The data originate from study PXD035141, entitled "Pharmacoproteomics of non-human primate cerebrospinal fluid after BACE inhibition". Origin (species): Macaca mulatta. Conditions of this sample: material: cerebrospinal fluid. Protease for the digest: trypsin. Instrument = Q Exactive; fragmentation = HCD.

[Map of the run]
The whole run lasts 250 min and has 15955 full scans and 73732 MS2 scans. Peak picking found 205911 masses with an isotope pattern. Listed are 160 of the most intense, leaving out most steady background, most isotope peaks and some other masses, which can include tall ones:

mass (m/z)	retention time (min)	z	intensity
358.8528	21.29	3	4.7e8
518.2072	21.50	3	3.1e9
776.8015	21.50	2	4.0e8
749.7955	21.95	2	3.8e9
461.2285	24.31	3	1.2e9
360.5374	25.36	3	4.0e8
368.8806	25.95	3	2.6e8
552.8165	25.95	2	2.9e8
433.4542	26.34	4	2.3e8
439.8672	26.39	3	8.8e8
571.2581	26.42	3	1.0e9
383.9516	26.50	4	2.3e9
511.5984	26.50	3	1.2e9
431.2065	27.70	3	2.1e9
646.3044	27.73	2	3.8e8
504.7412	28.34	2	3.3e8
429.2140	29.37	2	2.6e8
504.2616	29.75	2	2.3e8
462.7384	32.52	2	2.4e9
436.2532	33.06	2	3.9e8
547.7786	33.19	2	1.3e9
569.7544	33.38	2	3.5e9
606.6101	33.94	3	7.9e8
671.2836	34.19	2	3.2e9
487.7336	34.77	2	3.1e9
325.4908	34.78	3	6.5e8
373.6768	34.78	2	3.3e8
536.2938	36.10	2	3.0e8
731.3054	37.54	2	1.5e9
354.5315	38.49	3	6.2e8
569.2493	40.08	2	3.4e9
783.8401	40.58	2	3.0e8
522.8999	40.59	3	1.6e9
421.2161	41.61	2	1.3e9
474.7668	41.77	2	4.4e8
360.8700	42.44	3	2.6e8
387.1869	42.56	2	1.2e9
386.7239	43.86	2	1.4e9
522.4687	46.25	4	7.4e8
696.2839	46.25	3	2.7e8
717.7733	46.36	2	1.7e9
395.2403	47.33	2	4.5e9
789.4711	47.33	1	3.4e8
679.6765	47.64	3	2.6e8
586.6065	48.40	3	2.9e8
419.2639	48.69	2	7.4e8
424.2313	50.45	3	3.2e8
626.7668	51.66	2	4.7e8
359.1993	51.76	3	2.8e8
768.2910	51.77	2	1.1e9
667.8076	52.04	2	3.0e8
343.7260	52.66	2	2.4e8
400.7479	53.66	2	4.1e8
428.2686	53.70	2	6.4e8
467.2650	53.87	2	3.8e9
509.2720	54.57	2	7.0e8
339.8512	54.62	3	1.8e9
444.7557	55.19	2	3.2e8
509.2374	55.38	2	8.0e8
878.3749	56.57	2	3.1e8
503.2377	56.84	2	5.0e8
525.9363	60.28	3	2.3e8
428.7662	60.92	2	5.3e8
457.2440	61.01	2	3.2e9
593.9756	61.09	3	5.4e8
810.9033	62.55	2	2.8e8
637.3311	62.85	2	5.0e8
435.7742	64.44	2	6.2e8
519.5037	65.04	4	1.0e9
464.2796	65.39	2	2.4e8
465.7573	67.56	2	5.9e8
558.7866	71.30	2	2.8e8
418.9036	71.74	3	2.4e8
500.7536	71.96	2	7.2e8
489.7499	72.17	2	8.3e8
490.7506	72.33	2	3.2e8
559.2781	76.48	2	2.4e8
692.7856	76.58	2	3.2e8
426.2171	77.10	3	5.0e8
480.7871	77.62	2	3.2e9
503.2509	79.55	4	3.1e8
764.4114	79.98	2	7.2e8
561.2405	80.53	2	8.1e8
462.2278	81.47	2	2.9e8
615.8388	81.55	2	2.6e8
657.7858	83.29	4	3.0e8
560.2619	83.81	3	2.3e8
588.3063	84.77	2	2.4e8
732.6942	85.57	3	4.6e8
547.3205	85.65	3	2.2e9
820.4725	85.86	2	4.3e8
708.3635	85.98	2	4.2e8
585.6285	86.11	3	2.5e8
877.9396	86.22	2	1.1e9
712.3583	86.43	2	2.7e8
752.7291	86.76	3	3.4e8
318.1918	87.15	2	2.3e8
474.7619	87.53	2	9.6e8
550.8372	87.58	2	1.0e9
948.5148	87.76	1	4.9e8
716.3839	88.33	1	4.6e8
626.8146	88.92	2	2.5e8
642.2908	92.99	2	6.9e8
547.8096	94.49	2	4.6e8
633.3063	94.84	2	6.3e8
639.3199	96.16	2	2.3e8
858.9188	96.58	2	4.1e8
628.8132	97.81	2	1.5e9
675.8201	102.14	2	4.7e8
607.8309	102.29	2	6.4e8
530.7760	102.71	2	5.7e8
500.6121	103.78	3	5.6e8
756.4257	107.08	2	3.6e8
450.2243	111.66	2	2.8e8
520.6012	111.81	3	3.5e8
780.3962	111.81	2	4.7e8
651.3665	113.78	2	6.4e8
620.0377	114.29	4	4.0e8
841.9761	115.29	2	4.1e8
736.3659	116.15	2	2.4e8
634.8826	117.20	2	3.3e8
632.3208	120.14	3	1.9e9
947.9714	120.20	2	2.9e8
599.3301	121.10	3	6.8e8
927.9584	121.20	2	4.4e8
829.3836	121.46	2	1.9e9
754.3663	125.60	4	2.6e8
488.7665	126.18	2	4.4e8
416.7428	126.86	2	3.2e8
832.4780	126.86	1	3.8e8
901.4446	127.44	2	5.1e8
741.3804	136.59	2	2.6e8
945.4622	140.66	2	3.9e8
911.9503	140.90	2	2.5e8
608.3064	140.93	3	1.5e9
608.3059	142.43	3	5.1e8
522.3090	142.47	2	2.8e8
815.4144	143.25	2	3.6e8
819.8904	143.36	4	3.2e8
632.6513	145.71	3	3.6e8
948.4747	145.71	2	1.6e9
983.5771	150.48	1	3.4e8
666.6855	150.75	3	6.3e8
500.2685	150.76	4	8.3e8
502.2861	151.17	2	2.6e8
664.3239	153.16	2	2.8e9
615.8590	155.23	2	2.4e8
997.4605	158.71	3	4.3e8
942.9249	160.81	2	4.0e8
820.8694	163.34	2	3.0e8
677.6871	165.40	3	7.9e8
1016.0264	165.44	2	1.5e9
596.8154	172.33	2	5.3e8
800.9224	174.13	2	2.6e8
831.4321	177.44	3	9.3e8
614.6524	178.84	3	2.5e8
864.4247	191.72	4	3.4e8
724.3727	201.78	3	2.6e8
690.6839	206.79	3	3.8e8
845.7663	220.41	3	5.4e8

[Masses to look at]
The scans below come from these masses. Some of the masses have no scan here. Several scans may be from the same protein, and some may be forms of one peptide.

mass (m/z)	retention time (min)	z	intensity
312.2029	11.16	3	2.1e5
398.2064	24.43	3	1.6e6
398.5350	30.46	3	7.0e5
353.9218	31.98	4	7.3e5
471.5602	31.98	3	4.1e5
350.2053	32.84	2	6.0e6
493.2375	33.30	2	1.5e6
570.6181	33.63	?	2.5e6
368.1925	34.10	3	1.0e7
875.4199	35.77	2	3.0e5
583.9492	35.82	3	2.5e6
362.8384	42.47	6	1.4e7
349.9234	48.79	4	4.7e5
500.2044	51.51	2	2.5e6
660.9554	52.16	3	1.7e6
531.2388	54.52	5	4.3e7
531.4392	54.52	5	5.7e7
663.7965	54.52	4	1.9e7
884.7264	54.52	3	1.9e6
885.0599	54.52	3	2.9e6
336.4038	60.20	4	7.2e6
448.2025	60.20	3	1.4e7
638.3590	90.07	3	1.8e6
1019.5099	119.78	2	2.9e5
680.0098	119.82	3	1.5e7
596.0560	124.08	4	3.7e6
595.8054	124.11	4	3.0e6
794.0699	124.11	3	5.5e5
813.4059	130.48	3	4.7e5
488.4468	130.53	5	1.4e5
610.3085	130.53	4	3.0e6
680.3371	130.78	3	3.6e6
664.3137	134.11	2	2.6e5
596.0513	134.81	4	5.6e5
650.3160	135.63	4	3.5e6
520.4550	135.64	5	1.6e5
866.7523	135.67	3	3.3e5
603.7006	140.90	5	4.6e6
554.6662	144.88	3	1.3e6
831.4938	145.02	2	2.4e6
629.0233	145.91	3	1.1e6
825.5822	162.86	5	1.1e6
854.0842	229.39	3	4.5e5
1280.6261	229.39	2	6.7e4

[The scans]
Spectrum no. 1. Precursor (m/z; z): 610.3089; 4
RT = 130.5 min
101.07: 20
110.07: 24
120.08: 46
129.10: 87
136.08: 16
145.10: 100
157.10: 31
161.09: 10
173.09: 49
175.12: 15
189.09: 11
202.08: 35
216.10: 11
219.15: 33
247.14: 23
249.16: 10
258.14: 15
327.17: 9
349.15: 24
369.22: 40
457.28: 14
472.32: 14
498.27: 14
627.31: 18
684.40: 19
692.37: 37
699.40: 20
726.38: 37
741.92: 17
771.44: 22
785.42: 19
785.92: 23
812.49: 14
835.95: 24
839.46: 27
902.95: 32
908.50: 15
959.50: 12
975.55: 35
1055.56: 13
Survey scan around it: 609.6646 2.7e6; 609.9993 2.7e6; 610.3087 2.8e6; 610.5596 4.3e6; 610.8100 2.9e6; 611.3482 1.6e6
Annotated peaks: {"175.12": "y1 +R", "369.22": "y3 +PP", "498.27": "y4 +E", "627.31": "y5 +E", "726.38": "y6 +V", "839.46": "y7 +I", "902.95": "y16++", "959.50": "y17++ +L", "173.09": "b2 +TA", "145.10": "a2", "202.08": "int. SN", "349.15": "int. SNF", "110.07": "imm. H", "120.08": "imm. F"}
Sequences that fit:
1. TASNFLGTATHDFHVIVEEPPR, probability 0.90
Source protein: Neural cell adhesion molecule L1-like protein (CHL1, H9FNY9)

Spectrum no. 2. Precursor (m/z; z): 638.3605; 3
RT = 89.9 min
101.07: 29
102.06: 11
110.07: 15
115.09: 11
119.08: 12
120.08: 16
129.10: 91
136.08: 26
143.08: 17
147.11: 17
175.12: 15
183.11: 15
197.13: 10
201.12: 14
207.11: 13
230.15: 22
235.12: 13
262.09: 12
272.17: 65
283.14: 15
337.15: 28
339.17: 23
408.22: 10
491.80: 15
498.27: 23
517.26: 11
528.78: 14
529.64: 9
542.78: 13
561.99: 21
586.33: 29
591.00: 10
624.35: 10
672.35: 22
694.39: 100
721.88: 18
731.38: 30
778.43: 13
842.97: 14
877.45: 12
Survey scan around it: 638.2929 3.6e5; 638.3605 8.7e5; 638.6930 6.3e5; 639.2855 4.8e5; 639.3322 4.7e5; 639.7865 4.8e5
Annotated peaks: {"175.12": "y1 +R", "272.17": "y2 +P", "498.27": "y4 +PE", "694.39": "y6 +PV", "529.64": "y15+++", "561.99": "y16+++ +P", "591.00": "y17+++ +S", "143.08": "b1 +[+43.0058]-V", "877.45": "b9", "115.09": "a1", "102.06": "imm. E", "110.07": "imm. H"}
Sequences that fit:
1. [+43.0058]-VSPHSGVVALTKPVPEPR, probability 0.35
Source protein: Fibulin-1 (FBLN1, A0A1D5R7Z0), if the peptide is right

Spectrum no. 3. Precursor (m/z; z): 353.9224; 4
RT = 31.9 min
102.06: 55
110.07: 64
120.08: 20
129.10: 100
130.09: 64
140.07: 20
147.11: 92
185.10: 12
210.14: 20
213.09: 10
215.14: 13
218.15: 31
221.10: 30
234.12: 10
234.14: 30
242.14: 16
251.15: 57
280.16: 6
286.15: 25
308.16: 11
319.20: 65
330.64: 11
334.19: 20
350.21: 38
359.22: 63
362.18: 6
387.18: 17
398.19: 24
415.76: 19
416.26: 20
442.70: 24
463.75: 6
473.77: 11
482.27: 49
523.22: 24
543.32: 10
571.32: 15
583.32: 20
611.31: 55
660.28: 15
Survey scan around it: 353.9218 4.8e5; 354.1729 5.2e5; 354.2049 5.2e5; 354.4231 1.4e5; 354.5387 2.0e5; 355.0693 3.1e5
Annotated peaks: {"147.11": "y1 +K", "234.14": "y2 +S", "523.22": "y4 +C[+57.0215]E", "660.28": "y5 +H", "330.64": "y5++", "387.18": "y6++ +L", "251.15": "b2 +LH", "398.19": "b3 +M[+15.9949]", "129.10": "y1-H2O", "130.09": "y1-NH3", "442.70": "y7-H2O++", "334.19": "b3-CH4SO", "102.06": "imm. E", "110.07": "imm. H"}
Sequences that fit:
1. LHM[+15.9949]LELHC[+57.0215]ESK, probability 0.99
Source protein: Neural cell adhesion molecule L1-like protein (CHL1, H9FNY9)

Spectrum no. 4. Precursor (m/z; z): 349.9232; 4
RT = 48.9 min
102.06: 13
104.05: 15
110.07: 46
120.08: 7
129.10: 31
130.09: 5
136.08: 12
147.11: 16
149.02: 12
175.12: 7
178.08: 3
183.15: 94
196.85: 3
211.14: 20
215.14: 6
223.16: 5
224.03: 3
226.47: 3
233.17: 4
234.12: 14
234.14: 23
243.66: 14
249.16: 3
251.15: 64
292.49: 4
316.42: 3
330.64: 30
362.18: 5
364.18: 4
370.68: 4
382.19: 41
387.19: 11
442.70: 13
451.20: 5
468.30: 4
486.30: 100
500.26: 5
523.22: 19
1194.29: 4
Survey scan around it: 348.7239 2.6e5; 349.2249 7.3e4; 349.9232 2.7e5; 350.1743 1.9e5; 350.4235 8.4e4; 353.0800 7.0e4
Against scan 3, the neutral mass is about 16.00 Da lighter. Shared peaks include that scan's b2, y1, y2, y4, y5++ and y6++. Shifted by that mass: scan 3's b3 to 382.19.
Annotated peaks: {"147.11": "y1 +K", "234.14": "y2 +S", "523.22": "y4 +C[+57.0215]E", "330.64": "y5++ +H", "387.19": "y6++ +L", "251.15": "b2 +LH", "382.19": "b3 +M", "129.10": "y1-H2O", "130.09": "y1-NH3", "442.70": "y7-H2O++", "364.18": "b3-H2O", "223.16": "a2", "102.06": "imm. E", "104.05": "imm. M", "110.07": "imm. H"}
Sequences that fit:
1. LHMLELHC[+57.0215]ESK, probability 0.99
Source protein: Neural cell adhesion molecule L1-like protein (CHL1, H9FNY9)

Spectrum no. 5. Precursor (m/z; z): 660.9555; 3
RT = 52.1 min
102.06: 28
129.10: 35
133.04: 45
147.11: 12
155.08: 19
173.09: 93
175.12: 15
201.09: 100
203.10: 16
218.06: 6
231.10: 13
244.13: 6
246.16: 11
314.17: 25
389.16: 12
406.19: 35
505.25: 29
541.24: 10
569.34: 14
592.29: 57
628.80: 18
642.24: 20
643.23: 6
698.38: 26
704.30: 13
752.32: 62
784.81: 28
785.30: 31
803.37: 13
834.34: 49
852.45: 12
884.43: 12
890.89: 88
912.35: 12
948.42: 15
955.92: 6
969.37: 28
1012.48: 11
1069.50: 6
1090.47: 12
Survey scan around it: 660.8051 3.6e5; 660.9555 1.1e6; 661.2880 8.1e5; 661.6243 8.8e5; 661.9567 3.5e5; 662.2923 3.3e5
Annotated peaks: {"175.12": "y1 +R", "246.16": "y2 +A", "406.19": "y3 +C[+57.0215]", "505.25": "y4 +V", "592.29": "y5 +S", "752.32": "y6 +C[+57.0215]", "912.35": "y7 +C[+57.0215]", "969.37": "y8 +G", "642.24": "y11++ +PGC[+57.0215]", "784.81": "y13++ +RE", "834.34": "y14++ +V", "890.89": "y15++ +L", "201.09": "b2 +AE", "314.17": "b3 +L", "569.34": "b5 +VR", "698.38": "b6 +E", "852.45": "b8 +PG", "1012.48": "b9 +C[+57.0215]", "1069.50": "b10 +G", "389.16": "y3-NH3", "173.09": "a2", "155.08": "int. PG", "218.06": "int. GC[+57.0215]", "102.06": "imm. E", "133.04": "imm. C(cam)"}
Sequences that fit:
1. AELVREPGC[+57.0215]GC[+57.0215]C[+57.0215]SVC[+57.0215]AR, probability 0.99
Source protein: Insulin-like growth factor-binding protein 2 (IGFBP2, A0A5F7ZNL9)

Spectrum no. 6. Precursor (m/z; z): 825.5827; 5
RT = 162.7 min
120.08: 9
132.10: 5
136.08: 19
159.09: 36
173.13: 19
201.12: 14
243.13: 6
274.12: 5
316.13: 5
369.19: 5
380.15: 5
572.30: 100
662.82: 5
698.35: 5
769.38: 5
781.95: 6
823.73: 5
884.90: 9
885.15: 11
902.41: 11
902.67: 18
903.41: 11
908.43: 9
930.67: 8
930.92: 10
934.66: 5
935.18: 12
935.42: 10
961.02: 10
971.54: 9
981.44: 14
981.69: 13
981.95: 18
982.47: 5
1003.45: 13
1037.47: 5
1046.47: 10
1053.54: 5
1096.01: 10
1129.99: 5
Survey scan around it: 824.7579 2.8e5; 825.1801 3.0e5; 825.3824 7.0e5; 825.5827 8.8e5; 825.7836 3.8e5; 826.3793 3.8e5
Annotated peaks: {"572.30": "y9++", "908.43": "y15++", "981.95": "y16++ +F", "1046.47": "y17++ +E", "1096.01": "y18++ +V", "201.12": "b2 +LS", "1037.47": "y17-H2O++", "369.19": "b3-H2O", "173.13": "a2", "243.13": "int. EL", "274.12": "int. SW", "120.08": "imm. F", "136.08": "imm. Y", "159.09": "imm. W"}
Sequences that fit:
1. LSWEAGDDHNSNISEYIVEFEGNKEDPGRWEELTR isolated at M+2, probability 0.55
Source protein: Neural cell adhesion molecule L1-like protein (CHL1, H9FNY9), if the peptide is right

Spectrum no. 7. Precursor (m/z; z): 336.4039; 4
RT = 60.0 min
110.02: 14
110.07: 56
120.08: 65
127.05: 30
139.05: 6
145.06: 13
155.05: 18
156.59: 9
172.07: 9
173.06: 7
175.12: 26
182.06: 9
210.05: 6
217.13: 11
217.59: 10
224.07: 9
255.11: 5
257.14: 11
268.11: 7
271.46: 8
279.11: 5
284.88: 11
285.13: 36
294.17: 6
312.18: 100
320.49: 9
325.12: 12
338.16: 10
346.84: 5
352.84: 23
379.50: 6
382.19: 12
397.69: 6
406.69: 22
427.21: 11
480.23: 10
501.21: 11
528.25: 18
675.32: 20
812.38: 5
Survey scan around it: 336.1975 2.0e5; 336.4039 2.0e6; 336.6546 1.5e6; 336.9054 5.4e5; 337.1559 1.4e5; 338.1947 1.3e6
Annotated peaks: {"175.12": "y1 +R", "312.18": "y2 +H", "156.59": "y2++", "427.21": "y3 +D", "528.25": "y4 +T", "675.32": "y5 +F", "338.16": "y5++", "812.38": "y6 +H", "406.69": "y6++", "271.46": "y6+++", "480.23": "y7++ +F", "320.49": "y7+++", "352.84": "y8+++ +P", "173.06": "b2 +DG", "294.17": "y2-H2O", "397.69": "y6-H2O++", "155.05": "b2-H2O", "145.06": "a2", "172.07": "int. GN", "257.14": "int. FH-CO", "285.13": "int. FH", "382.19": "int. PFH", "501.21": "int. HFTD", "110.07": "imm. H", "120.08": "imm. F"}
Sequences that fit:
1. DGNPFHFTDHR, probability 0.99
Source protein: Neural cell adhesion molecule L1-like protein (CHL1, H9FNY9)

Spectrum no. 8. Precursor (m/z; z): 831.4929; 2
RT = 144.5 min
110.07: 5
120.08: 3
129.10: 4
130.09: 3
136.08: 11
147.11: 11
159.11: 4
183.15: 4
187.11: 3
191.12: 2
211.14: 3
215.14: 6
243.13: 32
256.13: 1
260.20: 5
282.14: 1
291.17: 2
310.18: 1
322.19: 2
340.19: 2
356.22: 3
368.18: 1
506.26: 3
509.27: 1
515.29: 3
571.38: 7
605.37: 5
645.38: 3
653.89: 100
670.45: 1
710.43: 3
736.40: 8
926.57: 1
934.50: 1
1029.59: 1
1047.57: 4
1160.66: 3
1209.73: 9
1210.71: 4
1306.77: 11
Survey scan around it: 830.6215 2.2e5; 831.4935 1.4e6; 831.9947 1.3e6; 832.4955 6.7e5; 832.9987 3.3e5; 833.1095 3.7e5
Annotated peaks: {"147.11": "y1 +K", "260.20": "y2 +I", "571.38": "y5 +PTI", "670.45": "y6 +V", "926.57": "y8 +QQ", "1209.73": "y11 +PSV", "1306.77": "y12 +P", "653.89": "y12++", "710.43": "y13++ +I", "243.13": "b2 +IE", "356.22": "b3 +I", "129.10": "y1-H2O", "130.09": "y1-NH3", "645.38": "y12-NH3++", "215.14": "a2", "159.11": "int. SV-CO", "183.15": "int. IP-CO", "187.11": "int. SV", "211.14": "int. IP", "282.14": "int. PPS", "340.19": "int. EIP", "509.27": "int. PPSVQ"}
Sequences that fit:
1. IEIPPSVQQVPTIIK, probability 0.99
Source protein: Neural cell adhesion molecule L1-like protein (CHL1, H9FNY9)

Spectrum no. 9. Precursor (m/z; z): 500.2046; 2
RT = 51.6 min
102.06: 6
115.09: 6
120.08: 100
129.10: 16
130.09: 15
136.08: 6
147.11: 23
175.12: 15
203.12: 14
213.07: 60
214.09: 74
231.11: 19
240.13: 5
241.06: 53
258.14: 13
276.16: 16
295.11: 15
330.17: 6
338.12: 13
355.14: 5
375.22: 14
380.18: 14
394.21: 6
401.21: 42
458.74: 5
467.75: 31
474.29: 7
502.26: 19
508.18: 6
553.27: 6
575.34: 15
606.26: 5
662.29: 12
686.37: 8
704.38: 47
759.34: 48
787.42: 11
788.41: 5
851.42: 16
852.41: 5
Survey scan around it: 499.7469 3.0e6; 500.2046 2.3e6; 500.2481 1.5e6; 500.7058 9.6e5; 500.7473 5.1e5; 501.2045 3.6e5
Annotated peaks: {"175.12": "y1 +R", "401.21": "y3 +PE", "502.26": "y4 +T", "662.29": "y5 +C[+57.0215]", "759.34": "y6 +P", "380.18": "y6++", "241.06": "b2 +C[+39.9949]P", "338.12": "b3 +P", "213.07": "a2", "355.14": "int. PPC[+57.0215]", "102.06": "imm. E"}
Sequences that fit:
1. C[+39.9949]PPC[+57.0215]TPER, probability 0.75
Source protein: Insulin-like growth factor-binding protein 2 (IGFBP2, A0A5F7ZNL9), if the peptide is right

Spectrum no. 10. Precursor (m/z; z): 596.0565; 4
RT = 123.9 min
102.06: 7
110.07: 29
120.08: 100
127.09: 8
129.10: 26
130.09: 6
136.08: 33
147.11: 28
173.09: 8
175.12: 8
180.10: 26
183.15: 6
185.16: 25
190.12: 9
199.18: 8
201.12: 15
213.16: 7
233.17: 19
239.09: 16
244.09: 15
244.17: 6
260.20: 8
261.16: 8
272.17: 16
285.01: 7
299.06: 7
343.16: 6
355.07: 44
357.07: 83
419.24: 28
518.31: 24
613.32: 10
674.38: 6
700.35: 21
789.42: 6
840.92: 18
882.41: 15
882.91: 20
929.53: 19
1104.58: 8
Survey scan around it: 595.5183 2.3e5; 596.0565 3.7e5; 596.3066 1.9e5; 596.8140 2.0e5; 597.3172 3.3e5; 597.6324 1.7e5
Annotated peaks: {"175.12": "y1 +R", "272.17": "y2 +P", "419.24": "y3 +F", "518.31": "y4 +V", "789.42": "y7 +GDV", "1104.58": "y10 +PFA", "840.92": "y15++", "613.32": "b5", "700.35": "b6 +S", "882.41": "b16++", "244.09": "int. AGD", "343.16": "int. IDN", "110.07": "imm. H", "120.08": "imm. F", "882.91": "b16++ isotope"}
Sequences that fit:
1. WRVNGSPIDNHPFAGDVVFPR isolated at M+1, probability 0.90
Source protein: Neural cell adhesion molecule L1-like protein (CHL1, H9FNY9)

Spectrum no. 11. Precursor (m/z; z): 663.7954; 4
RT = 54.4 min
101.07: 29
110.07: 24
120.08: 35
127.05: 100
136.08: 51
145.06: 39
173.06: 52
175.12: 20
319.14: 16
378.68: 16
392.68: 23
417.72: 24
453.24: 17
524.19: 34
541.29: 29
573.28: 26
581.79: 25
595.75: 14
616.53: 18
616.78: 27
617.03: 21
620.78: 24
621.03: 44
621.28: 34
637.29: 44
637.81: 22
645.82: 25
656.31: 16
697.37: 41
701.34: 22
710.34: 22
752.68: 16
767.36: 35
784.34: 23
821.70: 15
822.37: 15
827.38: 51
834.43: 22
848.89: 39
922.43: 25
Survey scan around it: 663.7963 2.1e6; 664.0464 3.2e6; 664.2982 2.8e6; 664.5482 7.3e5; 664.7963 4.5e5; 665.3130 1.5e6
Annotated peaks: {"175.12": "y1 +R", "541.29": "y4 +HTQ", "697.37": "y6 +GV", "834.43": "y7 +H", "417.72": "y7++", "453.24": "y8++ +A", "581.79": "y10++ +QE", "645.82": "y11++ +Q", "710.34": "y12++ +E", "767.36": "y13++ +N", "848.89": "y14++ +Y", "922.43": "y15++ +F", "827.38": "y20+++", "620.78": "y20++++", "173.06": "b2 +GD", "573.28": "y10-NH3++", "145.06": "a2", "524.19": "int. PEC[+57.0215]H", "784.34": "int. PEC[+57.0215]HLF", "101.07": "imm. Q", "110.07": "imm. H", "120.08": "imm. F", "136.08": "imm. Y", "621.03": "y20++++ isotope", "621.28": "y20++++ 2nd isotope"}
Sequences that fit:
1. GDPEC[+57.0215]HLFYNEQQEAHGVHTQR, probability 0.99
Source protein: Insulin-like growth factor-binding protein 2 (IGFBP2, A0A5F7ZNL9)

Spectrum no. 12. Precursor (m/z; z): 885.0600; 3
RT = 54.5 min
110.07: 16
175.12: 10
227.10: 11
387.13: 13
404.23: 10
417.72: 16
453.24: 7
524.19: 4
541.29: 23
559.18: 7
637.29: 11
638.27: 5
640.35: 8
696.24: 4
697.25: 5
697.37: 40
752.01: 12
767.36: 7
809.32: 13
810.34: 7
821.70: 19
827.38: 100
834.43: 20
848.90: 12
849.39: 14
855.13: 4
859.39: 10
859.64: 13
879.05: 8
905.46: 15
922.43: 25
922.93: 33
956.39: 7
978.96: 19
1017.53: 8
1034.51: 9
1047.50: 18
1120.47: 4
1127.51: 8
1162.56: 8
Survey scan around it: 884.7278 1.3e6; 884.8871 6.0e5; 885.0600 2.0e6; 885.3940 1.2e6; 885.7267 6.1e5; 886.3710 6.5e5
Annotated peaks: {"175.12": "y1 +R", "404.23": "y3 +TQ", "541.29": "y4 +H", "640.35": "y5 +V", "697.37": "y6 +G", "834.43": "y7 +H", "417.72": "y7++", "905.46": "y8 +A", "453.24": "y8++", "1034.51": "y9 +E", "1162.56": "y10 +Q", "767.36": "y13++ +NEQ", "848.90": "y14++ +Y", "922.43": "y15++ +F", "978.96": "y16++ +L", "1047.50": "y17++ +H", "1127.51": "y18++ +C[+57.0215]", "827.38": "y20+++ +PE", "559.18": "b5", "696.24": "b6 +H", "809.32": "b7 +L", "956.39": "b8 +F", "879.05": "prec-NH3+++", "227.10": "int. PE", "387.13": "int. PEC[+57.0215]", "524.19": "int. PEC[+57.0215]H", "110.07": "imm. H", "922.93": "y15++ isotope"}
Sequences that fit:
1. GDPEC[+57.0215]HLFYNEQQEAHGVHTQR isolated at M+1, probability 0.99
Source protein: Insulin-like growth factor-binding protein 2 (IGFBP2, A0A5F7ZNL9)

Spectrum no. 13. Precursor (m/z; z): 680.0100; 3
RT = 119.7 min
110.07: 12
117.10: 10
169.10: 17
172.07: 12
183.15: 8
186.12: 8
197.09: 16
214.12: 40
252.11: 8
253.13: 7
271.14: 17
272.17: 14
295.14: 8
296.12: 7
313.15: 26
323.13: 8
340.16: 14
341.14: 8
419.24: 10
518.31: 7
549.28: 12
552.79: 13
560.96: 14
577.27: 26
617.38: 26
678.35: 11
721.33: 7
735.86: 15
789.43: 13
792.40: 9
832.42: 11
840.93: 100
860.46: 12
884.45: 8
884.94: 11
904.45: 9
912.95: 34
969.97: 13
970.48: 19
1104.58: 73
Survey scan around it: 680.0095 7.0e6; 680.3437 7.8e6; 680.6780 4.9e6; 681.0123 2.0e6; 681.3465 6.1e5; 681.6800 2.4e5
Annotated peaks: {"272.17": "y2 +PR", "419.24": "y3 +F", "518.31": "y4 +V", "617.38": "y5 +V", "789.43": "y7 +GD", "860.46": "y8 +A", "1104.58": "y10 +PF", "552.79": "y10++", "678.35": "y12++ +NH", "735.86": "y13++ +D", "792.40": "y14++ +I", "840.93": "y15++ +P", "884.45": "y16++ +S", "912.95": "y17++ +G", "969.97": "y18++ +N", "214.12": "b2 +VN", "271.14": "b3 +G", "832.42": "y15-NH3++", "197.09": "b2-NH3", "253.13": "b3-H2O", "340.16": "b4-H2O", "341.14": "b4-NH3", "186.12": "a2", "172.07": "int. NG", "252.11": "int. NH", "577.27": "int. PIDNH", "110.07": "imm. H", "884.94": "y16++ isotope", "970.48": "y18++ isotope"}
Sequences that fit:
1. VNGSPIDNHPFAGDVVFPR, probability 0.99
Source protein: Neural cell adhesion molecule L1-like protein (CHL1, H9FNY9)

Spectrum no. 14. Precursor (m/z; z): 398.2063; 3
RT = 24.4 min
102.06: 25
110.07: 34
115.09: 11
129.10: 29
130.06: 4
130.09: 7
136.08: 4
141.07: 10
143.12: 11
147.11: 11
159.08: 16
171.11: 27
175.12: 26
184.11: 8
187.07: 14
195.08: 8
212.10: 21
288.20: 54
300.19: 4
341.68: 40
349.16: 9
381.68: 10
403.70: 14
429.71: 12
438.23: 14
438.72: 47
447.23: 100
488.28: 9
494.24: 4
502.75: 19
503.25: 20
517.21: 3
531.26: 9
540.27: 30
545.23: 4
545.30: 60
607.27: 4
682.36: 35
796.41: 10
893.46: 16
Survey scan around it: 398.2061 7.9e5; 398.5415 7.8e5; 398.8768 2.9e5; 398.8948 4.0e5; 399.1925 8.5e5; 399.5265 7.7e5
Annotated peaks: {"175.12": "y1 +R", "288.20": "y2 +I", "488.28": "y4 +AE", "545.30": "y5 +G", "682.36": "y6 +H", "341.68": "y6++", "796.41": "y7 +N", "893.46": "y8 +P", "447.23": "y8++", "540.27": "y10++ +GE", "171.11": "b2 +LG", "438.23": "y8-H2O++", "438.72": "y8-NH3++", "502.75": "y9-H2O++", "531.26": "y10-H2O++", "143.12": "a2", "159.08": "int. GE-CO", "184.11": "int. PN-CO", "187.07": "int. GE", "212.10": "int. PN", "349.16": "int. PNH", "102.06": "imm. E", "110.07": "imm. H", "503.25": "y9-H2O++ isotope"}
Sequences that fit:
1. LGEPNHGAEIR, probability 0.99
Source protein: Versican core protein (VCAN, A0A5F7ZS71)

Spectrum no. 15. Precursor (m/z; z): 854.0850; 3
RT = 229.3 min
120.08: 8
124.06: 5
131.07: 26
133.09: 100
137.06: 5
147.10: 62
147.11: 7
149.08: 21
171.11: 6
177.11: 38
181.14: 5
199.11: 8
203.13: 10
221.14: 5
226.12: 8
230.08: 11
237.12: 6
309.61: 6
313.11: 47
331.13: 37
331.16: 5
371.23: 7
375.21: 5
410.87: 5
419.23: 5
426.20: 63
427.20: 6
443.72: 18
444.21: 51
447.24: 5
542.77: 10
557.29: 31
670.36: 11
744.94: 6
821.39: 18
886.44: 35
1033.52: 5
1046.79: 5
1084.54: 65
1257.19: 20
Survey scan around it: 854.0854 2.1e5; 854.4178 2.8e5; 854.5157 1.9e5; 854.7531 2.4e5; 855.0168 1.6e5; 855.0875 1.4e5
Annotated peaks: {"147.11": "y1 +K", "447.24": "y3 +WN", "886.44": "y7", "443.72": "y7++", "1084.54": "y9 +PT", "542.77": "y9++", "230.08": "b2 +[+43.0058]-GE", "331.13": "b3 +T", "444.21": "b4 +L", "557.29": "b5 +L", "313.11": "b3-H2O", "426.20": "b4-H2O", "171.11": "int. GL", "199.11": "int. PT", "226.12": "int. PQ", "120.08": "imm. F"}
Sequences that fit:
1. [+43.0058]-GETLLLEC[+57.0215]FAEGLPTPQVDWNK, probability 0.40
Source protein: Neural cell adhesion molecule L1-like protein (CHL1, H9FNY9), if the peptide is right

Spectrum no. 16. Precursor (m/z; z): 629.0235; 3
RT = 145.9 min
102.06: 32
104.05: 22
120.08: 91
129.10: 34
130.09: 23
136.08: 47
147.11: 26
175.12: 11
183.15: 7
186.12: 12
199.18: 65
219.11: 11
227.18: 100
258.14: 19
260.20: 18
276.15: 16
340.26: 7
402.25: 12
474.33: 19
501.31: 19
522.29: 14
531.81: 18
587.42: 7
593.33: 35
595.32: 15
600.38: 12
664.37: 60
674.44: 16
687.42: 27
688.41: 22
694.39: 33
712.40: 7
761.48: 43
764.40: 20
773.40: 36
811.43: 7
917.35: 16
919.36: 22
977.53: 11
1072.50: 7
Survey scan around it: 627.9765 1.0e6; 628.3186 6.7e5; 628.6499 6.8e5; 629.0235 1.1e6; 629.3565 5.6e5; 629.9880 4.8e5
Annotated peaks: {"147.11": "y1 +K", "260.20": "y2 +L", "474.33": "y4 +TI", "587.42": "y5 +I", "674.44": "y6 +S", "761.48": "y7 +S", "773.40": "y15++", "227.18": "b2 +LL", "340.26": "b3 +L", "129.10": "y1-H2O", "130.09": "y1-NH3", "764.40": "y15-H2O++", "977.53": "b10-H2O", "199.18": "a2", "102.06": "imm. E"}
Sequences that fit:
1. LLLPPTESGSESSITILK, probability 0.90
Source protein: Neural cell adhesion molecule L1-like protein (CHL1, H9FNY9)

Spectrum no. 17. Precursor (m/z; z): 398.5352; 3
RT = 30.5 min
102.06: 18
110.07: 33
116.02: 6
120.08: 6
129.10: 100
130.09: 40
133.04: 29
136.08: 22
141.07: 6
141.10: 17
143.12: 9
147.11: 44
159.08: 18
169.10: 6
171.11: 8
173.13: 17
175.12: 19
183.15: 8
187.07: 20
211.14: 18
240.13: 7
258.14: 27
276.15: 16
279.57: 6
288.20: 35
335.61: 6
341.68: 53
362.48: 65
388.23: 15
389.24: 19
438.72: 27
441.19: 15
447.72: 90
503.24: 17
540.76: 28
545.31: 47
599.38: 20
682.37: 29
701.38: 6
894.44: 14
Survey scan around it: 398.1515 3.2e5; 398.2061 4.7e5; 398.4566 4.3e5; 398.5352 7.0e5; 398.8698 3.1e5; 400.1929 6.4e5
Against scan 14, this peptide measures about 0.99 Da heavier. Recurring here: that scan's b2, y1, y2, y5, y6 and y6++. Moved by the same mass, divided by the ion's charge: that scan's y8 to 894.44, y8++ to 447.72, y10++ to 540.76.
Annotated peaks: {"175.12": "y1 +R", "288.20": "y2 +I", "545.31": "y5 +GAE", "682.37": "y6 +H", "341.68": "y6++", "894.44": "y8 +PN[+0.9840]", "447.72": "y8++", "540.76": "y10++ +GE", "171.11": "b2 +LG", "438.72": "y8-H2O++", "503.24": "y9-H2O++", "143.12": "a2", "159.08": "int. GE-CO", "187.07": "int. GE", "102.06": "imm. E", "110.07": "imm. H"}
Sequences that fit:
1. LGEPN[+0.9840]HGAEIR, probability 0.98
Source protein: Versican core protein (VCAN, A0A5F7ZS71)

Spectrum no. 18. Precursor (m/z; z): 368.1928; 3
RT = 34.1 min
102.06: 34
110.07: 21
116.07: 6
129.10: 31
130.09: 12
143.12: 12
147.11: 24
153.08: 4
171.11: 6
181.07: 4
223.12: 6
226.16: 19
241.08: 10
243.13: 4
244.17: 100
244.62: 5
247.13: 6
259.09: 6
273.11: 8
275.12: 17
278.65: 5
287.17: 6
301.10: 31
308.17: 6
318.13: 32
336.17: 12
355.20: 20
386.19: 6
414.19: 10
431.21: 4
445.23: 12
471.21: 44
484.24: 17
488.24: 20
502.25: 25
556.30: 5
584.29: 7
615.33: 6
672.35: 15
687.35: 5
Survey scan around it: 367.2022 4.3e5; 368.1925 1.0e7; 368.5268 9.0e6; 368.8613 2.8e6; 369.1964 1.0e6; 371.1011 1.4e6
Annotated peaks: {"147.11": "y1 +K", "244.17": "y2 +P", "502.25": "y4 +EE", "615.33": "y5 +L", "308.17": "y5++", "672.35": "y6 +G", "181.07": "b1 +[+43.0058]-H", "318.13": "b2 +H", "431.21": "b3 +L", "488.24": "b4 +G", "244.62": "b4++", "129.10": "y1-H2O", "130.09": "y1-NH3", "226.16": "y2-H2O", "355.20": "y3-H2O", "484.24": "y4-H2O", "153.08": "a1", "143.12": "int. LG-CO", "171.11": "int. LG", "241.08": "int. EE-H2O", "243.13": "int. LE", "259.09": "int. EE", "102.06": "imm. E", "110.07": "imm. H"}
Sequences that fit:
1. [+43.0058]-HHLGLEEPK, probability 0.90
Source protein: Insulin-like growth factor-binding protein 2 (IGFBP2, A0A5F7ZNL9)

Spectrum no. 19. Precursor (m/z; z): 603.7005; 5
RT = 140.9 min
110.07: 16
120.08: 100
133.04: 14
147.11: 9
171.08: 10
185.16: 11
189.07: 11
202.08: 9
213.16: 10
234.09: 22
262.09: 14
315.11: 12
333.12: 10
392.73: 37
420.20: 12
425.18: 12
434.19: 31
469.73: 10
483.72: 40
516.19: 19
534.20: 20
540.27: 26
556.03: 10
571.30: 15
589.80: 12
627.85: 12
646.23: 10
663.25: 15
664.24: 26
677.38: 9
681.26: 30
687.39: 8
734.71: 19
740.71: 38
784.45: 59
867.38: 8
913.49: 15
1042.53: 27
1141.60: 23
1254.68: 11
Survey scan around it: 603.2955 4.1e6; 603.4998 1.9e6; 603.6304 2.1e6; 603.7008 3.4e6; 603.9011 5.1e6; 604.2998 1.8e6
Annotated peaks: {"147.11": "y1 +K", "687.39": "y5", "784.45": "y6 +P", "392.73": "y6++", "913.49": "y7 +E", "1042.53": "y8 +E", "1141.60": "y9 +V", "571.30": "y9++", "1254.68": "y10 +I", "627.85": "y10++", "677.38": "y11++ +V", "740.71": "y19+++", "262.09": "b2 +C[+57.0215]T", "333.12": "b3 +A", "534.20": "b5 +SN", "681.26": "b6 +F", "315.11": "b3-H2O", "516.19": "b5-H2O", "663.25": "b6-H2O", "664.24": "b6-NH3", "133.04": "a1", "234.09": "a2", "185.16": "int. VI-CO", "202.08": "int. SN", "213.16": "int. VI", "110.07": "imm. H", "120.08": "imm. F"}
Sequences that fit:
1. C[+57.0215]TASNFLGTATHDFHVIVEEPPRWTK isolated at M+1, probability 0.99
Source protein: Neural cell adhesion molecule L1-like protein (CHL1, H9FNY9)

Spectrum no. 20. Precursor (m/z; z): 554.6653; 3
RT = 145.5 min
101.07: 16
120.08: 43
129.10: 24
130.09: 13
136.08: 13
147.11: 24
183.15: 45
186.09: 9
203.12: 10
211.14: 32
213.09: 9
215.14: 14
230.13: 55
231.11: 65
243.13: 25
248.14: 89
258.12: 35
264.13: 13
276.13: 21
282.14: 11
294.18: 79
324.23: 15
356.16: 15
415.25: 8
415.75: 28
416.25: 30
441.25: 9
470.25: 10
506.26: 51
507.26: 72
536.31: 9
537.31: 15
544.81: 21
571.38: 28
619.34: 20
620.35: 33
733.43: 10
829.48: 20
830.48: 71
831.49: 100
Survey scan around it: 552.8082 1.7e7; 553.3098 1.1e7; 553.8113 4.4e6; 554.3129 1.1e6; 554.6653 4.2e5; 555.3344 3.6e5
Same neutral mass as scan 8, in a different charge state. The peaks in common include that scan's b2, y1 and y5.
Annotated peaks: {"147.11": "y1 +K", "571.38": "y5", "243.13": "b2 +IE", "129.10": "y1-H2O", "130.09": "y1-NH3", "619.34": "b6-H2O", "215.14": "a2", "101.07": "imm. Q"}
Sequences that fit:
1. IEIPPSVQQVPTIIK, probability 0.60
Source protein: Neural cell adhesion molecule L1-like protein (CHL1, H9FNY9), if the peptide is right

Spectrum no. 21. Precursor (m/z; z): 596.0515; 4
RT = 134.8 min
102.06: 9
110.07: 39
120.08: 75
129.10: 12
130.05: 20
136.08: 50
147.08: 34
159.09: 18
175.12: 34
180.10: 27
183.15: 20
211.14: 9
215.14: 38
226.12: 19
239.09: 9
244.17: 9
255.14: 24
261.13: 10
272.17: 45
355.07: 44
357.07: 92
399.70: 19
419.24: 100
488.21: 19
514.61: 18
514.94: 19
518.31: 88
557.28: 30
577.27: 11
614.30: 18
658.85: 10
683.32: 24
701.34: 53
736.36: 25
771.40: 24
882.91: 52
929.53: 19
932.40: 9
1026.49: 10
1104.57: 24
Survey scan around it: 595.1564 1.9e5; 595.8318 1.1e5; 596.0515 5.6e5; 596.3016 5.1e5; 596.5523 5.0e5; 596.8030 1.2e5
Relative to scan 13, the neutral mass is about 343.17 Da heavier. Recurring here: scan 13's y2, y3, y4 and y10. Moved by the same mass: scan 13's b2 to 557.28 (b4 here), b3 to 614.30 (b5 here).
Annotated peaks: {"175.12": "y1 +R", "272.17": "y2 +P", "419.24": "y3 +F", "518.31": "y4 +V", "1104.57": "y10", "557.28": "b4", "614.30": "b5 +G", "701.34": "b6 +S", "399.70": "b7++ +P", "1026.49": "b9 +ID", "882.91": "b16++", "736.36": "b20+++", "255.14": "y2-NH3", "771.40": "y7-H2O", "683.32": "b6-H2O", "183.15": "int. PI-CO", "211.14": "int. PI", "488.21": "int. PFAGD", "577.27": "int. PIDNH", "110.07": "imm. H", "120.08": "imm. F", "159.09": "imm. W"}
Sequences that fit:
1. WRVN[+0.9840]GSPIDNHPFAGDVVFPR, probability 0.95
Source protein: Neural cell adhesion molecule L1-like protein (CHL1, H9FNY9)

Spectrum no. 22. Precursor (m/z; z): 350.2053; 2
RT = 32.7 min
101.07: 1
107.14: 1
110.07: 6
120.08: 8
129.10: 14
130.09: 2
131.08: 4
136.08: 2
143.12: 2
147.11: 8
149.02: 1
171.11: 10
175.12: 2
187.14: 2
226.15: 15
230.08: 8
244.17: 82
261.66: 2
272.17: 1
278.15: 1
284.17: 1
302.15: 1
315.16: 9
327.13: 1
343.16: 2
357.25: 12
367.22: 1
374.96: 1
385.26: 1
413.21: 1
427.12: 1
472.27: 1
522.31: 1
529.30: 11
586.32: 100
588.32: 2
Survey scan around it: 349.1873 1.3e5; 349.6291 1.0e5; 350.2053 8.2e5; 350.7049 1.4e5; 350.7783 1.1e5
Annotated peaks: {"147.11": "y1 +K", "244.17": "y2 +P", "357.25": "y3 +L", "472.27": "y4 +D", "529.30": "y5 +G", "586.32": "y6 +G", "171.11": "b2 +IG", "343.16": "b4 +GD", "129.10": "y1-H2O", "130.09": "y1-NH3", "226.15": "y2-H2O", "143.12": "a2", "315.16": "a4", "230.08": "int. GGD"}
Sequences that fit:
1. IGGDLPK, probability 0.99
Source protein: Neural cell adhesion molecule L1-like protein (CHL1, H9FNY9)

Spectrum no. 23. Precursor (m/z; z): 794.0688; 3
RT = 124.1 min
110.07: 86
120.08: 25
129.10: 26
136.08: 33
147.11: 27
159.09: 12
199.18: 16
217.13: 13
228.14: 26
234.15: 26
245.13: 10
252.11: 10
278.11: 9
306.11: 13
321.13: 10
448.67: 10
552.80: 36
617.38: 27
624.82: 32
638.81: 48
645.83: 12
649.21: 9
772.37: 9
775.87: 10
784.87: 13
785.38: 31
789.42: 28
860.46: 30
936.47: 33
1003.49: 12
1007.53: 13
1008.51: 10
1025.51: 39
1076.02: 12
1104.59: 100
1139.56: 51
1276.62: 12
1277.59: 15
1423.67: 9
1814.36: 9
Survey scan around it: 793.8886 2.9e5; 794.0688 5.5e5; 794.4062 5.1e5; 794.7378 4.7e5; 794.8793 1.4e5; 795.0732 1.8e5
Against scan 13, the neutral mass is about 342.18 Da heavier. Shared peaks include that scan's y5, y7, y8, y10 and y10++.
Annotated peaks: {"617.38": "y5", "789.42": "y7 +GD", "860.46": "y8 +A", "1007.53": "y9 +F", "1104.59": "y10 +P", "552.80": "y10++", "1025.51": "b9", "1139.56": "b10 +N", "1276.62": "b11 +H", "638.81": "b11++", "217.13": "int. PF-CO", "245.13": "int. PF", "252.11": "int. NH", "110.07": "imm. H", "120.08": "imm. F", "159.09": "imm. W"}
Sequences that fit:
1. WRVNGSPIDNHPFAGDVVFPR, probability 0.90
Source protein: Neural cell adhesion molecule L1-like protein (CHL1, H9FNY9)

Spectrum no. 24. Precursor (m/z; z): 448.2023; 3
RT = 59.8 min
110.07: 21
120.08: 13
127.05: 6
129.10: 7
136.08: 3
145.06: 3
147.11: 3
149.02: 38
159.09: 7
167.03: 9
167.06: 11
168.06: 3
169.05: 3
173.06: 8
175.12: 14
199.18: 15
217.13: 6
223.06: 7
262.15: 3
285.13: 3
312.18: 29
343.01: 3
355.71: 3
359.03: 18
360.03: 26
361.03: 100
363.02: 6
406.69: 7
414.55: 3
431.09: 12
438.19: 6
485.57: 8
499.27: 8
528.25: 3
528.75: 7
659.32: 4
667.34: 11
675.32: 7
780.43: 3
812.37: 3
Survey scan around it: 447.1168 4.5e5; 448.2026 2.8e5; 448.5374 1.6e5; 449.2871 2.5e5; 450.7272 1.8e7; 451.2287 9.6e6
Same neutral mass as scan 7, in a different charge state and at about the same time. Recurring here: that scan's b2, y1, y2, y4, y5, y6 and y6++.
Annotated peaks: {"175.12": "y1 +R", "312.18": "y2 +H", "528.25": "y4 +TD", "675.32": "y5 +F", "812.37": "y6 +H", "406.69": "y6++", "528.75": "y8++ +PF", "173.06": "b2 +DG", "145.06": "a2", "110.07": "imm. H", "120.08": "imm. F"}
Sequences that fit:
1. DGNPFHFTDHR, probability 0.99
Source protein: Neural cell adhesion molecule L1-like protein (CHL1, H9FNY9)

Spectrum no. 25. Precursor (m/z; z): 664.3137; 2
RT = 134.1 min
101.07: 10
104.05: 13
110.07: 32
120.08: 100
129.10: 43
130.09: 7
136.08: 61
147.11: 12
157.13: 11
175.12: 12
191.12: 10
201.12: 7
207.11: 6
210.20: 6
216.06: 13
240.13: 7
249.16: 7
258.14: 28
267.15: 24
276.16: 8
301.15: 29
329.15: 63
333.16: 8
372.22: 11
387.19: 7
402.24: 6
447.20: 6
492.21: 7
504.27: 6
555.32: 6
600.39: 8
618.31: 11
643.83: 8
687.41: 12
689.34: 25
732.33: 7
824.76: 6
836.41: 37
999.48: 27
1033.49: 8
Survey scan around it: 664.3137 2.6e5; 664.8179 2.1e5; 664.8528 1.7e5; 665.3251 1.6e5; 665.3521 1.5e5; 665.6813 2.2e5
Annotated peaks: {"147.11": "y1 +K", "276.16": "y2 +E", "504.27": "y4 +VE", "618.31": "y5 +N", "689.34": "y6 +A", "836.41": "y7 +F", "999.48": "y8 +Y", "216.06": "b2 +[+43.0058]-GD", "329.15": "b3 +L", "492.21": "b4 +Y", "129.10": "y1-H2O", "130.09": "y1-NH3", "258.14": "y2-H2O", "387.19": "y3-H2O", "301.15": "a3", "333.16": "int. FAN", "120.08": "imm. F", "136.08": "imm. Y"}
Sequences that fit:
1. [+43.0058]-GDLYFANVEEK, probability 0.85
Source protein: Neural cell adhesion molecule L1-like protein (CHL1, H9FNY9)

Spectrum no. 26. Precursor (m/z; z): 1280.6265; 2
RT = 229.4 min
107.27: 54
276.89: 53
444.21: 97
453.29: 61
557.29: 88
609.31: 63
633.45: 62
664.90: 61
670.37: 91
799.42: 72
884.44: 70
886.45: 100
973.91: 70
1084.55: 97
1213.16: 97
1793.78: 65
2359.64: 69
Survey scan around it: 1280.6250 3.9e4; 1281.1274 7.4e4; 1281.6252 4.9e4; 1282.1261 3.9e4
Annotated peaks: {"886.45": "y7", "1084.55": "y9 +PT", "444.21": "b4", "557.29": "b5 +L", "670.37": "b6 +L", "799.42": "b7 +E"}
Sequences that fit:
1. [+43.0058]-GETLLLEC[+57.0215]FAEGLPTPQVDWNK, probability 0.40
Source protein: Neural cell adhesion molecule L1-like protein (CHL1, H9FNY9), if the peptide is right

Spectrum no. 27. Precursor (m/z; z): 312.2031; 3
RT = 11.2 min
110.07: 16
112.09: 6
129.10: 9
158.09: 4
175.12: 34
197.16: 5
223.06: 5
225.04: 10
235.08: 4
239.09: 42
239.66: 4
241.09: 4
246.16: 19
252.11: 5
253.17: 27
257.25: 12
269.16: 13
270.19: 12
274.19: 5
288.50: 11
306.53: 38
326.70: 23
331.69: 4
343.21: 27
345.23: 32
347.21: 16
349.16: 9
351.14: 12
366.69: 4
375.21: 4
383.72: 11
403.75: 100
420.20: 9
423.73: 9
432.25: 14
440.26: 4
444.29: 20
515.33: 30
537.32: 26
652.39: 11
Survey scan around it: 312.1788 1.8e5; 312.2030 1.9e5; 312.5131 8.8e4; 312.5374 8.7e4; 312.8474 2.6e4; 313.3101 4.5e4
Annotated peaks: {"175.12": "y1 +R", "246.16": "y2 +A", "343.21": "y3 +P", "440.26": "y4 +P", "537.32": "y5 +P", "269.16": "y5++", "347.21": "y6++ +R", "403.75": "y7++ +L", "345.23": "b6++", "158.09": "y1-NH3", "239.66": "b4-NH3++", "306.53": "prec-NH3+++", "270.19": "int. LR", "112.09": "imm. R-NH3"}
Sequences that fit:
1. KLRPPPAR, probability 0.99
Source protein: Insulin-like growth factor-binding protein 2 (IGFBP2, A0A5F7ZNL9)
Likely interfering peptide: APNHAVVAR, 3+, precursor 312.18. Ions: b4 420.20, y4 444.29, y5 515.33, y6 652.39

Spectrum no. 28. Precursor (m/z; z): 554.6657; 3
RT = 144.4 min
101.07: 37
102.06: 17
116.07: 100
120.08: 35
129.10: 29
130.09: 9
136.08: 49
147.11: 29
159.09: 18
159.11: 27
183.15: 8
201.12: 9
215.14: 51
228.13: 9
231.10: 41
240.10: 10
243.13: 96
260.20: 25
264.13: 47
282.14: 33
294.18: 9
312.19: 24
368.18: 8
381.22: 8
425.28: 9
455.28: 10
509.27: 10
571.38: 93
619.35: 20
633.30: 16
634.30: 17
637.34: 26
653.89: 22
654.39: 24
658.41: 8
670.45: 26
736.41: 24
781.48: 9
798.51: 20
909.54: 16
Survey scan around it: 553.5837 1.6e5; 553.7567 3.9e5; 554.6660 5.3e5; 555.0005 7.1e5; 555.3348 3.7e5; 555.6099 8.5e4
The same neutral mass as scan 8, in a different charge state and at about the same time. Recurring here: that scan's b2, y1, y2, y5, y6 and y12++.
Annotated peaks: {"147.11": "y1 +K", "260.20": "y2 +I", "571.38": "y5 +PTI", "670.45": "y6 +V", "798.51": "y7 +Q", "653.89": "y12++", "243.13": "b2 +IE", "129.10": "y1-H2O", "130.09": "y1-NH3", "781.48": "y7-NH3", "909.54": "y8-NH3", "619.35": "b6-H2O", "215.14": "a2", "228.13": "int. VQ", "264.13": "int. PPS-H2O", "282.14": "int. PPS", "294.18": "int. PTI-H2O", "312.19": "int. PTI", "425.28": "int. PTII", "509.27": "int. PPSVQ", "101.07": "imm. Q", "102.06": "imm. E", "654.39": "y12++ isotope"}
Sequences that fit:
1. IEIPPSVQQVPTIIK, probability 0.99
Source protein: Neural cell adhesion molecule L1-like protein (CHL1, H9FNY9)

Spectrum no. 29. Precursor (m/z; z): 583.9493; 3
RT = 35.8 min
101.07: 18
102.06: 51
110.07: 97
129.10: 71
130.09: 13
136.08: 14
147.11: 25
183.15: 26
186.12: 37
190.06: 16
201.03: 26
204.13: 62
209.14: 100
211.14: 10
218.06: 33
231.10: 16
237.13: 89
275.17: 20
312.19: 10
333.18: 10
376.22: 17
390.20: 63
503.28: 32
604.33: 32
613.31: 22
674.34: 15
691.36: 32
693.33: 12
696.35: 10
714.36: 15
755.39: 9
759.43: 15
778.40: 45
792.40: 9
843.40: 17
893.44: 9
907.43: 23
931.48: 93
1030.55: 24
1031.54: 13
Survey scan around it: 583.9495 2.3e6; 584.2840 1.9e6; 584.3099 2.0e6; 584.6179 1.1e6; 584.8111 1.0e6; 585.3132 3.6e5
Annotated peaks: {"147.11": "y1 +K", "204.13": "y2 +G", "333.18": "y3 +E", "390.20": "y4 +G", "503.28": "y5 +L", "604.33": "y6 +T", "691.36": "y7 +S", "778.40": "y8 +S", "907.43": "y9 +E", "674.34": "y13++", "218.06": "b2 +GC[+57.0215]", "613.31": "b6", "714.36": "b7 +T", "843.40": "b8 +E", "129.10": "y1-H2O", "130.09": "y1-NH3", "186.12": "y2-H2O", "696.35": "b7-H2O", "190.06": "a2", "312.19": "int. PIT", "102.06": "imm. E"}
Sequences that fit:
1. GC[+57.0215]GKPITEESSTLGEGK, probability 0.99
Source protein: a variant or close relative of Neural cell adhesion molecule L1-like protein (CHL1, H9FNY9)
Likely interfering peptide: HVGDLGNVTAGK, 2+, precursor 584.31. Ions: b2 237.13, y3 275.17, y4 376.22, b7 693.33, b8 792.40, b9 893.44, y10 931.48, y11 1030.55

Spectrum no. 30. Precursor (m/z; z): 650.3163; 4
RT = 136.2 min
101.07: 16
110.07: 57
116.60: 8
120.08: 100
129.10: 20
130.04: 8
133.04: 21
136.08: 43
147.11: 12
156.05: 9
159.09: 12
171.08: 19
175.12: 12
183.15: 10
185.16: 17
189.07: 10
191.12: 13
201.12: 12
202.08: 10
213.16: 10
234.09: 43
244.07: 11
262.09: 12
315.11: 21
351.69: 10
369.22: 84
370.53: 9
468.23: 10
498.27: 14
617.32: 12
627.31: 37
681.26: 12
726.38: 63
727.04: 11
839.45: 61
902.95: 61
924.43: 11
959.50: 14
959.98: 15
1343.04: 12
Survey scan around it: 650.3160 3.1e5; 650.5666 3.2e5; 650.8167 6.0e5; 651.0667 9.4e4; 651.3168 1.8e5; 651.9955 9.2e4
Compared with scan 1, the neutral mass is about 160.03 Da heavier. Shared peaks include scan 1's y1, y3, y4, y5, y6, y7, y16++ and y17++.
Annotated peaks: {"175.12": "y1 +R", "369.22": "y3 +PP", "498.27": "y4 +E", "627.31": "y5 +E", "726.38": "y6 +V", "839.45": "y7 +I", "902.95": "y16++", "959.50": "y17++ +L", "727.04": "y19+++ +NF", "262.09": "b2 +C[+57.0215]T", "681.26": "b6", "244.07": "b2-H2O", "315.11": "b3-H2O", "133.04": "a1", "234.09": "a2", "185.16": "int. VI-CO", "202.08": "int. SN", "213.16": "int. VI", "110.07": "imm. H", "120.08": "imm. F"}
Sequences that fit:
1. C[+57.0215]TASNFLGTATHDFHVIVEEPPR, probability 0.90
Source protein: Neural cell adhesion molecule L1-like protein (CHL1, H9FNY9)

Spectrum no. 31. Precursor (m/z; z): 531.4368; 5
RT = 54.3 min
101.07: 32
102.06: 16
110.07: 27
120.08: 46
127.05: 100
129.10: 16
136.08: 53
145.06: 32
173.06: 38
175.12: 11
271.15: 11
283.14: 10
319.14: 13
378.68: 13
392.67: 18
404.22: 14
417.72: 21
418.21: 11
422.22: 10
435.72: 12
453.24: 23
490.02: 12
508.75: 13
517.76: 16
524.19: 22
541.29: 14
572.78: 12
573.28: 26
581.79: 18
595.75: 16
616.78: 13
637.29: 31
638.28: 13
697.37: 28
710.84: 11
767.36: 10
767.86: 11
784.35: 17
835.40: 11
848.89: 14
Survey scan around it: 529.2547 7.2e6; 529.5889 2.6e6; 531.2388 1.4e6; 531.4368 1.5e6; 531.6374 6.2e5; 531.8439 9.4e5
Annotated peaks: {"175.12": "y1 +R", "404.22": "y3 +TQ", "541.29": "y4 +H", "271.15": "y4++", "697.37": "y6 +GV", "417.72": "y7++ +H", "453.24": "y8++ +A", "517.76": "y9++ +E", "581.79": "y10++ +Q", "767.36": "y13++ +NEQ", "848.89": "y14++ +Y", "173.06": "b2 +GD", "508.75": "y9-H2O++", "572.78": "y10-H2O++", "573.28": "y10-NH3++", "145.06": "a2", "524.19": "int. PEC[+57.0215]H", "784.35": "int. PEC[+57.0215]HLF", "101.07": "imm. Q", "102.06": "imm. E", "110.07": "imm. H", "120.08": "imm. F", "136.08": "imm. Y", "767.86": "y13++ isotope"}
Sequences that fit:
1. GDPEC[+57.0215]HLFYNEQQEAHGVHTQR isolated at M+1, probability 0.50
2. GDPEC[+57.0215]HLFYNEQ[+0.9840]QEAHGVHTQR, probability 0.15
3. GDPEC[+57.0215]HLFYN[+0.9840]EQQEAHGVHTQR, probability 0.10
Source protein: Insulin-like growth factor-binding protein 2 (IGFBP2, A0A5F7ZNL9), if the peptide is right

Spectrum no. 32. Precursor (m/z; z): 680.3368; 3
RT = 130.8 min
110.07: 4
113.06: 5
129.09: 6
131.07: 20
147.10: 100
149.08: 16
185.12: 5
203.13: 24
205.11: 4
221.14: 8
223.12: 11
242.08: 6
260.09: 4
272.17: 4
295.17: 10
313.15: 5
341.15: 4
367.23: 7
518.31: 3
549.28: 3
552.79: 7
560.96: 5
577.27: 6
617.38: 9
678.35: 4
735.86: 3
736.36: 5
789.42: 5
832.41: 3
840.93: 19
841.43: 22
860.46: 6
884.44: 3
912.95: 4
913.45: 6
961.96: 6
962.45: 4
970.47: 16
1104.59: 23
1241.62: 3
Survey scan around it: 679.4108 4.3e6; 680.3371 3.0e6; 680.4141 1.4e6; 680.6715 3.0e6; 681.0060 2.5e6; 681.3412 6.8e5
Relative to scan 13, the neutral mass is about 0.98 Da heavier. Recurring here: scan 13's y7, y8, y10, y10++, y12++, y13++, y15++ and y17++. Shifted by that mass, divided by the ion's charge: that scan's y18++ to 970.47.
Annotated peaks: {"272.17": "y2 +PR", "518.31": "y4 +VF", "617.38": "y5 +V", "789.42": "y7 +GD", "860.46": "y8 +A", "1104.59": "y10 +PF", "552.79": "y10++", "678.35": "y12++ +NH", "735.86": "y13++ +D", "840.93": "y15++ +PI", "912.95": "y17++ +GS", "970.47": "y18++ +N[+0.9840]", "832.41": "y15-NH3++", "961.96": "y18-NH3++", "341.15": "b4-H2O", "242.08": "int. N[+0.9840]GS-H2O", "260.09": "int. N[+0.9840]GS", "577.27": "int. PIDNH", "110.07": "imm. H", "841.43": "y15++ isotope"}
Sequences that fit:
1. VN[+0.9840]GSPIDNHPFAGDVVFPR, probability 0.98
Source protein: Neural cell adhesion molecule L1-like protein (CHL1, H9FNY9)

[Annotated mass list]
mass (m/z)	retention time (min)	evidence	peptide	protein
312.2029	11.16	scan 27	KLRPPPAR	IGFBP2
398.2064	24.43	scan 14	LGEPNHGAEIR	VCAN
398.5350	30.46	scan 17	LGEPN[+0.9840]HGAEIR	VCAN
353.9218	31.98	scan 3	LHM[+15.9949]LELHC[+57.0215]ESK	CHL1
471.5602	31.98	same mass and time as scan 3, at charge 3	LHM[+15.9949]LELHC[+57.0215]ESK	CHL1
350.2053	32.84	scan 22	IGGDLPK	CHL1
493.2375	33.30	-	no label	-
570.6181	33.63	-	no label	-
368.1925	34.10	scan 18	[+43.0058]-HHLGLEEPK	IGFBP2
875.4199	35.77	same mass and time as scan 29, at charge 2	GC[+57.0215]GKPITEESSTLGEGK	a variant or close relative of CHL1
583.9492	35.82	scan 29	GC[+57.0215]GKPITEESSTLGEGK	a variant or close relative of CHL1
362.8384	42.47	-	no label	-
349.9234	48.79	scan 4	LHMLELHC[+57.0215]ESK	CHL1
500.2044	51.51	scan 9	C[+39.9949]PPC[+57.0215]TPER (uncertain)	IGFBP2, if the peptide is right
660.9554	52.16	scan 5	AELVREPGC[+57.0215]GC[+57.0215]C[+57.0215]SVC[+57.0215]AR	IGFBP2
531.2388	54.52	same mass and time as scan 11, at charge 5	GDPEC[+57.0215]HLFYNEQQEAHGVHTQR	IGFBP2
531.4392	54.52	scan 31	GDPEC[+57.0215]HLFYNEQQEAHGVHTQR isolated at M+1 (uncertain)	IGFBP2, if the peptide is right
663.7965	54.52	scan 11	GDPEC[+57.0215]HLFYNEQQEAHGVHTQR	IGFBP2
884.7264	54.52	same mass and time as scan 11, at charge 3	GDPEC[+57.0215]HLFYNEQQEAHGVHTQR	IGFBP2
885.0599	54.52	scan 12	GDPEC[+57.0215]HLFYNEQQEAHGVHTQR isolated at M+1	IGFBP2
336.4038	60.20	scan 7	DGNPFHFTDHR	CHL1
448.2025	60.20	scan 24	DGNPFHFTDHR	CHL1
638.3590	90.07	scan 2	[+43.0058]-VSPHSGVVALTKPVPEPR (only a guess)	FBLN1, if the peptide is right
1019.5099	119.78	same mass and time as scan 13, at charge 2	VNGSPIDNHPFAGDVVFPR	CHL1
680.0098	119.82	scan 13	VNGSPIDNHPFAGDVVFPR	CHL1
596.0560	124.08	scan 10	WRVNGSPIDNHPFAGDVVFPR isolated at M+1	CHL1
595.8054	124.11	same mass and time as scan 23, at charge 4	WRVNGSPIDNHPFAGDVVFPR	CHL1
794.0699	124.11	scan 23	WRVNGSPIDNHPFAGDVVFPR	CHL1
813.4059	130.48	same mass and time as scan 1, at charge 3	TASNFLGTATHDFHVIVEEPPR	CHL1
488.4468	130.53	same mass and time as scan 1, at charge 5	TASNFLGTATHDFHVIVEEPPR	CHL1
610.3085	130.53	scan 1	TASNFLGTATHDFHVIVEEPPR	CHL1
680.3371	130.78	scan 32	VN[+0.9840]GSPIDNHPFAGDVVFPR	CHL1
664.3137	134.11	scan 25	[+43.0058]-GDLYFANVEEK	CHL1
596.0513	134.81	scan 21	WRVN[+0.9840]GSPIDNHPFAGDVVFPR	CHL1
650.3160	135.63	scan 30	C[+57.0215]TASNFLGTATHDFHVIVEEPPR	CHL1
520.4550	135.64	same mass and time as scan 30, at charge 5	C[+57.0215]TASNFLGTATHDFHVIVEEPPR	CHL1
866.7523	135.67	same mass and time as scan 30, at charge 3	C[+57.0215]TASNFLGTATHDFHVIVEEPPR	CHL1
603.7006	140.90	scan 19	C[+57.0215]TASNFLGTATHDFHVIVEEPPRWTK isolated at M+1	CHL1
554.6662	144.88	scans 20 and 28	IEIPPSVQQVPTIIK	CHL1
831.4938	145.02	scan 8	IEIPPSVQQVPTIIK	CHL1
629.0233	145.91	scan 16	LLLPPTESGSESSITILK	CHL1
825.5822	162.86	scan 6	LSWEAGDDHNSNISEYIVEFEGNKEDPGRWEELTR isolated at M+2 (uncertain)	CHL1, if the peptide is right
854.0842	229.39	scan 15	[+43.0058]-GETLLLEC[+57.0215]FAEGLPTPQVDWNK (only a guess)	CHL1, if the peptide is right
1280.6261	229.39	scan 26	[+43.0058]-GETLLLEC[+57.0215]FAEGLPTPQVDWNK (only a guess)	CHL1, if the peptide is right

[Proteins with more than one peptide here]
- Scans 1, 3, 4, 7, 8, 10, 13, 16, 19, 21, 22, 23, 24, 25, 28, 29, 30 and 32: 12 peptides of Neural cell adhesion molecule L1-like protein (CHL1, H9FNY9) or of its close relatives. Scans 6, 15, 20 and 26 may belong here too.
- Scans 5, 11, 12, 18 and 27: 4 peptides of Insulin-like growth factor-binding protein 2 (IGFBP2, A0A5F7ZNL9). These scans cover residues 76-92, 208-224 and 302-323 of its 325 residues. Scans 9 and 31 may belong here too.